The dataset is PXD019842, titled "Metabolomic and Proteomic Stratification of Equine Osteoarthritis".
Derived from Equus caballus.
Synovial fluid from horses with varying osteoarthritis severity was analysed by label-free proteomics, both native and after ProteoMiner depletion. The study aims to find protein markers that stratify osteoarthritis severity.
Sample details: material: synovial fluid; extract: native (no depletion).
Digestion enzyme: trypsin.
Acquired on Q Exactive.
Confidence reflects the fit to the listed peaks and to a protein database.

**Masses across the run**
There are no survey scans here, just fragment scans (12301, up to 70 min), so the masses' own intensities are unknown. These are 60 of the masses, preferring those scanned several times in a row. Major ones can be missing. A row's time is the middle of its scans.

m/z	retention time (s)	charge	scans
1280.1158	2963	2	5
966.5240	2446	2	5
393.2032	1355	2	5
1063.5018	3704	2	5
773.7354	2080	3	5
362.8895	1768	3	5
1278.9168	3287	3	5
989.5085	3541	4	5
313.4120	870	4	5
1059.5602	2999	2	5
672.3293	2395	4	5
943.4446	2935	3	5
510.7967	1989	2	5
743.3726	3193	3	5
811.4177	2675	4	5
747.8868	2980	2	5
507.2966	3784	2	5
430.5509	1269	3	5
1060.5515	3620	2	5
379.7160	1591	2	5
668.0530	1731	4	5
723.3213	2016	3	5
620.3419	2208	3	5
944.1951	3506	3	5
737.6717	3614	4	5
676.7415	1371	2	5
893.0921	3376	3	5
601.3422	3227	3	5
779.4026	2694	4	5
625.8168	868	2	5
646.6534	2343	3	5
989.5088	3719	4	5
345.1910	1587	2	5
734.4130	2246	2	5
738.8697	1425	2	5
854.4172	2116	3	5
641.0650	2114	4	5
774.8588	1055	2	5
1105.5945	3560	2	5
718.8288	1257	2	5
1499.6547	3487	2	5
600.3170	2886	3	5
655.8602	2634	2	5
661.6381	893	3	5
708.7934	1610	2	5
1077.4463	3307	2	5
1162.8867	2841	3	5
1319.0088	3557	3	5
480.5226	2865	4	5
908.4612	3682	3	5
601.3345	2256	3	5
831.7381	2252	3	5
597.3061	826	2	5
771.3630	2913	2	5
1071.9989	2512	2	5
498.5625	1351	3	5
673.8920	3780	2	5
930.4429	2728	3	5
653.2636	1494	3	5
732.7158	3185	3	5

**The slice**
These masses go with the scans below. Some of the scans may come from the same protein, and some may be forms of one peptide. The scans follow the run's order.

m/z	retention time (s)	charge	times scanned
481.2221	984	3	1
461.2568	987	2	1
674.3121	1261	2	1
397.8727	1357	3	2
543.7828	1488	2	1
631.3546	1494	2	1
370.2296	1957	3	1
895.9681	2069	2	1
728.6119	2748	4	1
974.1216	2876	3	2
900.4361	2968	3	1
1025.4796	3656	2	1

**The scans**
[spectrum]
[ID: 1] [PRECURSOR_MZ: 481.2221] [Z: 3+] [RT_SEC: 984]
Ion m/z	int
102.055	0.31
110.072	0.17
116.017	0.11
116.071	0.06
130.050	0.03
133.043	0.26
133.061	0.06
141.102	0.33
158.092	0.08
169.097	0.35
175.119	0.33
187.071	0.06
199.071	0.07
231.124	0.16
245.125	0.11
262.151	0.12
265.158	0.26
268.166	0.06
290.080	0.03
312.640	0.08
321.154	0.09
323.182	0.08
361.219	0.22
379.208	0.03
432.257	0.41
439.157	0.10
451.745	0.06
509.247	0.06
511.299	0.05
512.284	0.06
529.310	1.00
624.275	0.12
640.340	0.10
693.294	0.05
Peptide call: (cam)-KHGEDC(cam)EPAVSR [fair, 70%]
From: Histidine-rich glycoprotein (hrg, A0A915VF08), if the peptide is right
What each peak is:
mz,ion
175.119,y1 +R
262.151,y2 +S
361.219,y3 +V
432.257,y4 +A
529.310,y5 +P
265.158,y5²⁺
323.182,b2 +(cam)-KH
509.247,b4 +GE
624.275,b5 +D
312.640,b5²⁺
158.092,y1-NH3
245.125,y2-NH3
511.299,y5-H2O
512.284,y5-NH3
640.340,y6-H2O
141.102,int PA-CO
169.097,int PA
187.071,int GE
268.166,int PAV
290.080,int C(cam)E
439.157,int HGED
102.055,Imm-E
110.072,Imm-H
133.043,Imm-C(cam)

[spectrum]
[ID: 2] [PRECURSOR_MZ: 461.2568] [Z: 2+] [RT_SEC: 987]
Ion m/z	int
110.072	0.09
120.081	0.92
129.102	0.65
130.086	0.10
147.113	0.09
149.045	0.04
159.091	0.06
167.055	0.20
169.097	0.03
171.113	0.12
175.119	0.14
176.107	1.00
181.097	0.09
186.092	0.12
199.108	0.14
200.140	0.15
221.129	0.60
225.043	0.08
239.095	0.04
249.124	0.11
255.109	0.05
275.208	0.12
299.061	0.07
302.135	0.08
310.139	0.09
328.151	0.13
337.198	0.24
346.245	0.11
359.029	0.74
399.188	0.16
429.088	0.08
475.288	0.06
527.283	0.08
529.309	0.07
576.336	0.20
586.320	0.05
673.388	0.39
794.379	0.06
Peptide call: FTPTEAKK [firm, 99%]
From: Complement component C9 (C9, P48770)
What each peak is:
mz,ion
147.113,y1 +K
275.208,y2 +K
346.245,y3 +A
475.288,y4 +E
576.336,y5 +T
673.388,y6 +P
337.198,y6²⁺
249.124,b2 +FT
129.102,y1-H2O
130.086,y1-NH3
221.129,a2
302.135,int TEA
310.139,int PTE-H2O
328.151,int PTE
399.188,int PTEA
527.283,int PTEAK
120.081,Imm-F

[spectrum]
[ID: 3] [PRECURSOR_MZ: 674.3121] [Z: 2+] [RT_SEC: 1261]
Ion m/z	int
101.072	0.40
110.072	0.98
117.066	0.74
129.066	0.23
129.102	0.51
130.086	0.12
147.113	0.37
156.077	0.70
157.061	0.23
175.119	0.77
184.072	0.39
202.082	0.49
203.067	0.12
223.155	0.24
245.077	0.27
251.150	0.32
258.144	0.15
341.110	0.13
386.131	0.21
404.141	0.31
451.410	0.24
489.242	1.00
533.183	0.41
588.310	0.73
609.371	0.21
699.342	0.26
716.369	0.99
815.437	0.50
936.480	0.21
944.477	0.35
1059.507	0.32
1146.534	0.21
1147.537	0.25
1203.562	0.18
Peptide call: (cam)-SGSDEVQVGQER [good, 90%]
From: Complement C3 (C3, A0A9L0RG95)
What each peak is:
mz,ion
175.119,y1 +R
489.242,y4 +GQE
588.310,y5 +V
716.369,y6 +Q
815.437,y7 +V
944.477,y8 +E
1059.507,y9 +D
1146.534,y10 +S
1203.562,y11 +G
202.082,b2 +(cam)-SG
404.141,b4 +SD
533.183,b5 +E
699.342,y6-NH3
184.072,b2-H2O
386.131,b4-H2O
117.066,a1
203.067,int SD
245.077,int DE
101.072,Imm-Q
1147.537,y10+i

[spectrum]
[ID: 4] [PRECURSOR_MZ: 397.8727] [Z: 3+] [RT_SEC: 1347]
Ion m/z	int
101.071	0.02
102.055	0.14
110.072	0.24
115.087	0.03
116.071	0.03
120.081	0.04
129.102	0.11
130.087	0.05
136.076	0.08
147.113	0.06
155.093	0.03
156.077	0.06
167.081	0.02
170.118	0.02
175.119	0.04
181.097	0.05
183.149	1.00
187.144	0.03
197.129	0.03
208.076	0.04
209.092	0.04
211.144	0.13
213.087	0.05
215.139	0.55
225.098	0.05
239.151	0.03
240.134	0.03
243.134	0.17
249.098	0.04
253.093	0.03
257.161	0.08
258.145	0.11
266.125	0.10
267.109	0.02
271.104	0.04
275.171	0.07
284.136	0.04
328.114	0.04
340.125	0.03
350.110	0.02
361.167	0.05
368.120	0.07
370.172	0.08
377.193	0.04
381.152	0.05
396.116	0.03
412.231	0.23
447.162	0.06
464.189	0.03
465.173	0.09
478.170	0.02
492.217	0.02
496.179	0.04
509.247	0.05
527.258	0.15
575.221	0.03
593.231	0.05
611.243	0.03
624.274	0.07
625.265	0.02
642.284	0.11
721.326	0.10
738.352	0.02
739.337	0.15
Peptide call: IEPIPDN(deam)HQK [firm, 99%]
From: Immunoglobulin heavy constant mu (IGHM, A0A3Q2I9S7) (or a close relative)
What each peak is:
mz,ion
147.113,y1 +K
275.171,y2 +Q
412.231,y3 +H
527.258,y4 +N(deam)
642.284,y5 +D
739.337,y6 +P
370.172,y6²⁺
243.134,b2 +IE
129.102,y1-H2O
130.087,y1-NH3
257.161,y2-H2O
258.145,y2-NH3
509.247,y4-H2O
624.274,y5-H2O
721.326,y6-H2O
361.167,y6-H2O²⁺
215.139,a2
183.149,int PI-CO
211.144,int PI
213.087,int PD
225.098,int N(deam)H-CO
253.093,int N(deam)H
266.125,int HQ
328.114,int PDN(deam)
368.120,int DN(deam)H
381.152,int N(deam)HQ
465.173,int PDN(deam)H
496.179,int DN(deam)HQ
593.231,int PDN(deam)HQ
101.071,Imm-Q
102.055,Imm-E
110.072,Imm-H

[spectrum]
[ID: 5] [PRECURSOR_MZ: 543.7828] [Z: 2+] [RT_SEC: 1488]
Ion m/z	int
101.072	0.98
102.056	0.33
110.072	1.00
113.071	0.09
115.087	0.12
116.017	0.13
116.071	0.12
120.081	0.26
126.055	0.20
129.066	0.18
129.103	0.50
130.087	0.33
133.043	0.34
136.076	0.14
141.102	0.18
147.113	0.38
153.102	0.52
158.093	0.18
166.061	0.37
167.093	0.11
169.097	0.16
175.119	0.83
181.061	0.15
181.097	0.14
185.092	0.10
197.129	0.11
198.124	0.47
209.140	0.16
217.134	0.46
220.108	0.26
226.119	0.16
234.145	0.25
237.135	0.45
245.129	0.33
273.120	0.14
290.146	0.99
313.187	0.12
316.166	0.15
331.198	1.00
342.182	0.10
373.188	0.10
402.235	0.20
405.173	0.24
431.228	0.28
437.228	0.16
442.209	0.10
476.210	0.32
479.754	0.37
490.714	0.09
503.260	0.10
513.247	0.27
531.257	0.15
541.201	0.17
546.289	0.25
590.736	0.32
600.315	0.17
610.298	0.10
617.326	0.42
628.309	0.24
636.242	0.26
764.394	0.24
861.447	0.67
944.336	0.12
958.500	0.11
Peptide call: (cam)-APPFAGSAPSK [good, 90%]
From: Alpha-1-B glycoprotein (A1BG, F6VJR6)
What each peak is:
mz,ion
147.113,y1 +K
234.145,y2 +S
331.198,y3 +P
402.235,y4 +A
546.289,y6 +GS
617.326,y7 +A
764.394,y8 +F
861.447,y9 +P
431.228,y9²⁺
958.500,y10 +P
479.754,y10²⁺
129.066,b1 +(cam)-A
226.119,b2 +P
129.103,y1-H2O
130.087,y1-NH3
313.187,y3-H2O
101.072,a1
198.124,a2
316.166,int PFA
342.182,int PPF
373.188,int PFAG
531.257,int PFAGSA
120.081,Imm-F

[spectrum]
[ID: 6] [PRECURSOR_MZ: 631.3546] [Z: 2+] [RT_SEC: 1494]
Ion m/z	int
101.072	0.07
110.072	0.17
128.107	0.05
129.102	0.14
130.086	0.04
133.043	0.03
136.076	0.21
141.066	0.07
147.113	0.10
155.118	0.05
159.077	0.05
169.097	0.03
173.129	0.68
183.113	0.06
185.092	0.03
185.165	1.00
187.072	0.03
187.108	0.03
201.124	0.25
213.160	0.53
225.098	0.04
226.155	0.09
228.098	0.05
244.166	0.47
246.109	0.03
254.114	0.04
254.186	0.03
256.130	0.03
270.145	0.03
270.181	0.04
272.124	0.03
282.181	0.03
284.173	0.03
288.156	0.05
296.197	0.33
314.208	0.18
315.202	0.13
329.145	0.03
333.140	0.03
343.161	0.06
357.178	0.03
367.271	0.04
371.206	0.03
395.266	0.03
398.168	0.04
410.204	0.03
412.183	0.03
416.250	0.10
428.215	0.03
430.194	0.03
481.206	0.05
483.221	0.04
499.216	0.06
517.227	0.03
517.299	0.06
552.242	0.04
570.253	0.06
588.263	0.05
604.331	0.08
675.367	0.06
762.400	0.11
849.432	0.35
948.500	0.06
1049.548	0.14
Peptide call: LVTVSSASTTAPK [firm, 99%]
From: Immunoglobulin heavy constant mu (IGHM, A0A5F5PLA4)
What each peak is:
mz,ion
147.113,y1 +K
244.166,y2 +P
315.202,y3 +A
416.250,y4 +T
517.299,y5 +T
604.331,y6 +S
675.367,y7 +A
762.400,y8 +S
849.432,y9 +S
948.500,y10 +V
1049.548,y11 +T
213.160,b2 +LV
314.208,b3 +T
129.102,y1-H2O
130.086,y1-NH3
226.155,y2-H2O
296.197,b3-H2O
395.266,b4-H2O
185.165,a2
141.066,int SA-H2O
159.077,int SA
169.097,int AP
173.129,int VT-CO
183.113,int VT-H2O
187.108,int VS
201.124,int VT
228.098,int SSA-H2O
246.109,int SSA
270.145,int TAP
288.156,int TVS
333.140,int SSAS

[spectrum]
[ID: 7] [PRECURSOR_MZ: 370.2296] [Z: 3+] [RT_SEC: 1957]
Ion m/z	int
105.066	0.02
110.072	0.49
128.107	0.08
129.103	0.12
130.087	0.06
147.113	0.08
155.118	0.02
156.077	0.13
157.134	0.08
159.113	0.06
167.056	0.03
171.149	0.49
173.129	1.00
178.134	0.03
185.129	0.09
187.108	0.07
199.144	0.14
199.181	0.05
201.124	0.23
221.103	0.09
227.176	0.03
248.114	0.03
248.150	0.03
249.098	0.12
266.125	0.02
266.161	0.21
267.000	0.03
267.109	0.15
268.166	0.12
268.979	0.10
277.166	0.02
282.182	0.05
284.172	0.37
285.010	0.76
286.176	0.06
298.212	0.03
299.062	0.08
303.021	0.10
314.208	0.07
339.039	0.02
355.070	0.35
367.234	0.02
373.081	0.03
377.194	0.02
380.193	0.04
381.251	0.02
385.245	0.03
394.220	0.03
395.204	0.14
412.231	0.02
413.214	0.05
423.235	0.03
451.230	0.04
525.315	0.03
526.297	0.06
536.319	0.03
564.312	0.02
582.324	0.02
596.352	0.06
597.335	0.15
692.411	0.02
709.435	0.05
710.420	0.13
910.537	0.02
Peptide call: VVSILAIQ(deam)HK [good, 85%]
From: Immunoglobulin heavy constant mu (IGHM, A0A5F5PLA4)
What each peak is:
mz,ion
147.113,y1 +K
284.172,y2 +H
413.214,y3 +Q(deam)
526.297,y4 +I
597.335,y5 +A
710.420,y6 +L
910.537,y8 +SI
199.144,b2 +VV
286.176,b3 +S
129.103,y1-H2O
130.087,y1-NH3
266.161,y2-H2O
395.204,y3-H2O
268.166,b3-H2O
381.251,b4-H2O
171.149,a2
298.212,int ILA
314.208,int SIL
380.193,int IQ(deam)H
385.245,int SILA
451.230,int AIQ(deam)H
110.072,Imm-H

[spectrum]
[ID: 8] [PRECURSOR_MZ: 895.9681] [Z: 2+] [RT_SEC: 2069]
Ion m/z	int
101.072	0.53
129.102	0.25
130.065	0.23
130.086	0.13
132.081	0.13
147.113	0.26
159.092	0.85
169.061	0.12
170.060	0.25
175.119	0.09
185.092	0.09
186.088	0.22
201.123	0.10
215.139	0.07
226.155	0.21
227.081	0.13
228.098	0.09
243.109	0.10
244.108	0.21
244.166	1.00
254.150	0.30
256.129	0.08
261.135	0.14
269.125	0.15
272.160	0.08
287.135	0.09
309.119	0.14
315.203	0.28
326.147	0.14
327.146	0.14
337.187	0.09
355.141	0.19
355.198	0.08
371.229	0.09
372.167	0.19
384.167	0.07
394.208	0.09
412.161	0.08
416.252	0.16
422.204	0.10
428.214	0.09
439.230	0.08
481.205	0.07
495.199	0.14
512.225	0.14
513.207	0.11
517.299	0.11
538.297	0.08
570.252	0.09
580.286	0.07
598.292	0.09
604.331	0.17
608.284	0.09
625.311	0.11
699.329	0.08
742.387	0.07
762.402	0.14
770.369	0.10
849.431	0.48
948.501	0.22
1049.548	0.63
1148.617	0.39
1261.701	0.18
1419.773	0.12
Against scan 6, the neutral mass is about 529.23 Da heavier. Shared peaks include that scan's y3, y4, y5, y6, y8, y9, y10 and y11. Shifted by that mass: that scan's b2 to 742.387 (b7 here).
Peptide call: WGQGTLVTVSSASTTAPK [firm, 99%]
From: Immunoglobulin heavy constant mu (IGHM, A0A5F5PLA4)
What each peak is:
mz,ion
147.113,y1 +K
244.166,y2 +P
315.203,y3 +A
416.252,y4 +T
517.299,y5 +T
604.331,y6 +S
762.402,y8 +SA
849.431,y9 +S
948.501,y10 +V
1049.548,y11 +T
1148.617,y12 +V
1261.701,y13 +L
1419.773,y15 +GT
244.108,b2 +WG
372.167,b3 +Q
742.387,b7
129.102,y1-H2O
130.086,y1-NH3
226.155,y2-H2O
355.141,b3-NH3
412.161,b4-NH3
512.225,b5-H2O
513.207,b5-NH3
625.311,b6-H2O
186.088,int GQ
201.123,int VT
215.139,int TL
243.109,int GQG
254.150,int GTL-H2O
269.125,int QGT-H2O
272.160,int GTL
287.135,int QGT
371.229,int GTLV
101.072,Imm-Q
159.092,Imm-W

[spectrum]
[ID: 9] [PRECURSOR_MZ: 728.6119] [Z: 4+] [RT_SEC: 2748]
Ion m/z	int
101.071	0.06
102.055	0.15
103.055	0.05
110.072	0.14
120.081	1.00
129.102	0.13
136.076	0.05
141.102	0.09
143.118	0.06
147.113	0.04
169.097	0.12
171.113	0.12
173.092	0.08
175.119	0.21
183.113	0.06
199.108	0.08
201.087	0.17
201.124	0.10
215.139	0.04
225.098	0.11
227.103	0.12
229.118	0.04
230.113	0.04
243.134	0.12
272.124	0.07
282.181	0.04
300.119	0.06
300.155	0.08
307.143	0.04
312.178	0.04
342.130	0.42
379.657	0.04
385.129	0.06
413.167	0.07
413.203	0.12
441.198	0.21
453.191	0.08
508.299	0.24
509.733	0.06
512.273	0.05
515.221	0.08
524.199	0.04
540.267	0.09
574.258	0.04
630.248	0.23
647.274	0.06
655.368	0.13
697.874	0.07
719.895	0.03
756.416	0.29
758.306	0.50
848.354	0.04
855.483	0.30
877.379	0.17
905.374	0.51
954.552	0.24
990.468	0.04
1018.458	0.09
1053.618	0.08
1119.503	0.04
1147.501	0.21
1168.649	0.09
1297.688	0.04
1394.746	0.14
Peptide call: (cam)-REGDDQFLEVAEAPEDVVVTFPVHR [tentative, 55%] / RE(cam)GDDQFLEVAEAPEDVVVTFPVHR [speculative, 10%] / REGD(cam)DQFLEVAEAPEDVVVTFPVHR [speculative, 5%]
From: Alpha-1-B glycoprotein (A1BG, F6VJR6), if the peptide is right
What each peak is (best match):
mz,ion
175.119,y1 +R
312.178,y2 +H
508.299,y4 +PV
655.368,y5 +F
756.416,y6 +T
855.483,y7 +V
954.552,y8 +V
1053.618,y9 +V
1168.649,y10 +D
1297.688,y11 +E
1394.746,y12 +P
697.874,y12²⁺
515.221,b4
630.248,b5 +D
758.306,b6 +Q
379.657,b6²⁺
905.374,b7 +F
453.191,b7²⁺
1018.458,b8 +L
509.733,b8²⁺
1147.501,b9 +E
574.258,b9²⁺
877.379,a7
990.468,a8
1119.503,a9
141.102,int AP-CO
143.118,int VA-CO
169.097,int AP
171.113,int VA
173.092,int AE-CO
183.113,int VT-H2O
199.108,int PE-CO
201.087,int AE
201.124,int VT
215.139,int LE-CO
227.103,int PE
229.118,int EV
243.134,int LE
272.124,int AEA
300.155,int EVA
342.130,int PED
413.167,int APED
441.198,int PEDV
540.267,int PEDVV
101.071,Imm-Q
102.055,Imm-E
110.072,Imm-H
120.081,Imm-F

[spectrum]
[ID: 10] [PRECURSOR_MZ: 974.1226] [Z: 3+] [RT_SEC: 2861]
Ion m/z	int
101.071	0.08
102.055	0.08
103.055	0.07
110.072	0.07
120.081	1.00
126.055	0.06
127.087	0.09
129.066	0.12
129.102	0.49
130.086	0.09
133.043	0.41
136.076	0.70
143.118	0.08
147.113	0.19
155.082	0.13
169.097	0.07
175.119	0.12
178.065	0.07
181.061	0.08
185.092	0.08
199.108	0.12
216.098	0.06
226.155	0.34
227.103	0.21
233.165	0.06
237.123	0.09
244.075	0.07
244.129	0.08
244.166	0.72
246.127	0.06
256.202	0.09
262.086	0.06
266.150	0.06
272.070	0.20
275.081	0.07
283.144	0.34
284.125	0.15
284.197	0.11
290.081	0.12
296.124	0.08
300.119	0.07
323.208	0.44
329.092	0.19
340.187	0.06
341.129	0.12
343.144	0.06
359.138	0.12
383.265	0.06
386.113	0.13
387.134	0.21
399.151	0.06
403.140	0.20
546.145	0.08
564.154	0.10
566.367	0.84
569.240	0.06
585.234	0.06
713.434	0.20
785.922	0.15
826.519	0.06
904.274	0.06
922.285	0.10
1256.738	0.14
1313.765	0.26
Peptide call: EC(cam)GGC(cam)PTC(cam)PEC(cam)LSVGPSVFIFPPKPK [good, 90%]
From: a variant or close relative of Immunoglobulin heavy constant mu (IGHM, A0A5F5PLA4)
What each peak is:
mz,ion
147.113,y1 +K
244.166,y2 +P
566.367,y5 +PPK
713.434,y6 +F
826.519,y7 +I
1256.738,y11
1313.765,y12 +G
290.081,b2 +EC(cam)
564.154,b5 +GGC(cam)
922.285,b8 +PTC(cam)
129.102,y1-H2O
130.086,y1-NH3
226.155,y2-H2O
272.070,b2-H2O
329.092,b3-H2O
386.113,b4-H2O
546.145,b5-H2O
904.274,b8-H2O
102.055,a1
262.086,a2
127.087,int GP-CO
155.082,int GP
185.092,int PS
199.108,int PT
227.103,int PE
244.129,int SVG
275.081,int C(cam)GG
323.208,int PPK
341.129,int C(cam)PT-H2O
359.138,int C(cam)PT
387.134,int C(cam)PE
585.234,int PTC(cam)PE
120.081,Imm-F
133.043,Imm-C(cam)

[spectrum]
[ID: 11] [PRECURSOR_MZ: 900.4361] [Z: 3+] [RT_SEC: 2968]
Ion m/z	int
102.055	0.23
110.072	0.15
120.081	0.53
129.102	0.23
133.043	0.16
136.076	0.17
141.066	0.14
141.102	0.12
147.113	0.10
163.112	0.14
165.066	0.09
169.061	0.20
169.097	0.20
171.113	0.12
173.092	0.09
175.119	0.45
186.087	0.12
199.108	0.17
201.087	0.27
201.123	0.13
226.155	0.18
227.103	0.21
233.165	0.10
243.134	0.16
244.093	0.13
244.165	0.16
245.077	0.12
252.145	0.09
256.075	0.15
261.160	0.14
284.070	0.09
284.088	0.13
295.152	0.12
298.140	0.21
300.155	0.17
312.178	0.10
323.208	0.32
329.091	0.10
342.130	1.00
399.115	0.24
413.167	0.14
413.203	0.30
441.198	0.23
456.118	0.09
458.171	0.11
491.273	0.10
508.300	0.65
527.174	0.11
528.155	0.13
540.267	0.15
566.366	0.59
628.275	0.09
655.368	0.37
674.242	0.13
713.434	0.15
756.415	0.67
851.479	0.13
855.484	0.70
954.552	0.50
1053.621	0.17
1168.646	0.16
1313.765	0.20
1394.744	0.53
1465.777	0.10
Peptide call: EGDDQFLEVAEAPEDVVVTFPVHR with an M+1 precursor [fair, 65%]
From: Alpha-1-B glycoprotein (A1BG, F6VJR6), if the peptide is right
What each peak is:
mz,ion
175.119,y1 +R
312.178,y2 +H
508.300,y4 +PV
655.368,y5 +F
756.415,y6 +T
855.484,y7 +V
954.552,y8 +V
1053.621,y9 +V
1168.646,y10 +D
1394.744,y12 +PE
1465.777,y13 +A
295.152,y2-NH3
491.273,y4-NH3
169.061,b2-H2O
284.088,b3-H2O
399.115,b4-H2O
527.174,b5-H2O
528.155,b5-NH3
674.242,b6-H2O
102.055,a1
141.102,int AP-CO
169.097,int AP
171.113,int VA
173.092,int AE-CO
199.108,int PE-CO
201.087,int AE
201.123,int VT
227.103,int PE
233.165,int FL-CO
243.134,int LE
244.093,int DQ
245.077,int ED
261.160,int FL
298.140,int EAP
300.155,int EVA
342.130,int PED
413.167,int APED
441.198,int PEDV
540.267,int PEDVV
110.072,Imm-H
120.081,Imm-F

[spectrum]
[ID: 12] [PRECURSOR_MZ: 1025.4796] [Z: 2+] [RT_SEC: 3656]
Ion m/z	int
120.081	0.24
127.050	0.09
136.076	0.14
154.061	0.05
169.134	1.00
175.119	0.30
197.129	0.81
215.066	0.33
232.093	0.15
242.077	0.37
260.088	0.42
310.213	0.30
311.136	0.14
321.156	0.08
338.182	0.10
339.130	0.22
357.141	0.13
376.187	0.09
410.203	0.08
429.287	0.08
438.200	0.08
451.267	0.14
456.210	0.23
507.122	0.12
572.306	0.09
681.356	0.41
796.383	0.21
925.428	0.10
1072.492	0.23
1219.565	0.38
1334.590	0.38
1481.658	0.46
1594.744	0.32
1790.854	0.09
Peptide call: (cam)-DSPVLFDFFEDTELYR [fair, 65%] / D(cam)SPVLFDFFEDTELYR [speculative, 5%]
From: Histidine-rich glycoprotein (hrg, A0A915VF08), if the peptide is right
What each peak is (best match):
mz,ion
175.119,y1 +R
338.182,y2 +Y
451.267,y3 +L
681.356,y5 +TE
796.383,y6 +D
925.428,y7 +E
1072.492,y8 +F
1219.565,y9 +F
1334.590,y10 +D
1481.658,y11 +F
1594.744,y12 +L
1790.854,y14 +PV
260.088,b2 +(cam)-DS
357.141,b3 +P
456.210,b4 +V
321.156,y2-NH3
242.077,b2-H2O
339.130,b3-H2O
438.200,b4-H2O
232.093,a2
169.134,int PV-CO
197.129,int PV
310.213,int PVL
376.187,int LFD
572.306,int PVLFD
120.081,Imm-F
136.076,Imm-Y

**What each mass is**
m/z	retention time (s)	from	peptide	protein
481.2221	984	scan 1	(cam)-KHGEDC(cam)EPAVSR (uncertain)	hrg, if the peptide is right
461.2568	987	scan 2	FTPTEAKK	C9
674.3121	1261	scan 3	(cam)-SGSDEVQVGQER	Complement C3 (A0A9L0RG95)
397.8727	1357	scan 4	IEPIPDN(deam)HQK	IGHM (or a close relative)
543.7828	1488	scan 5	(cam)-APPFAGSAPSK	A1BG
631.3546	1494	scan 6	LVTVSSASTTAPK	IGHM
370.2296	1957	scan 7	VVSILAIQ(deam)HK	IGHM
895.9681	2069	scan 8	WGQGTLVTVSSASTTAPK	IGHM
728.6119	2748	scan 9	(cam)-REGDDQFLEVAEAPEDVVVTFPVHR (uncertain)	A1BG, if the peptide is right
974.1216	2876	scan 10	EC(cam)GGC(cam)PTC(cam)PEC(cam)LSVGPSVFIFPPKPK	a variant or close relative of IGHM
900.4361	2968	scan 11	EGDDQFLEVAEAPEDVVVTFPVHR with an M+1 precursor (uncertain)	A1BG, if the peptide is right
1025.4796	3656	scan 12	(cam)-DSPVLFDFFEDTELYR (uncertain)	hrg, if the peptide is right

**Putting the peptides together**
- Scans 6, 7, 8 and 10: 4 peptides of Immunoglobulin heavy constant mu (IGHM, A0A5F5PLA4) or of its close relatives.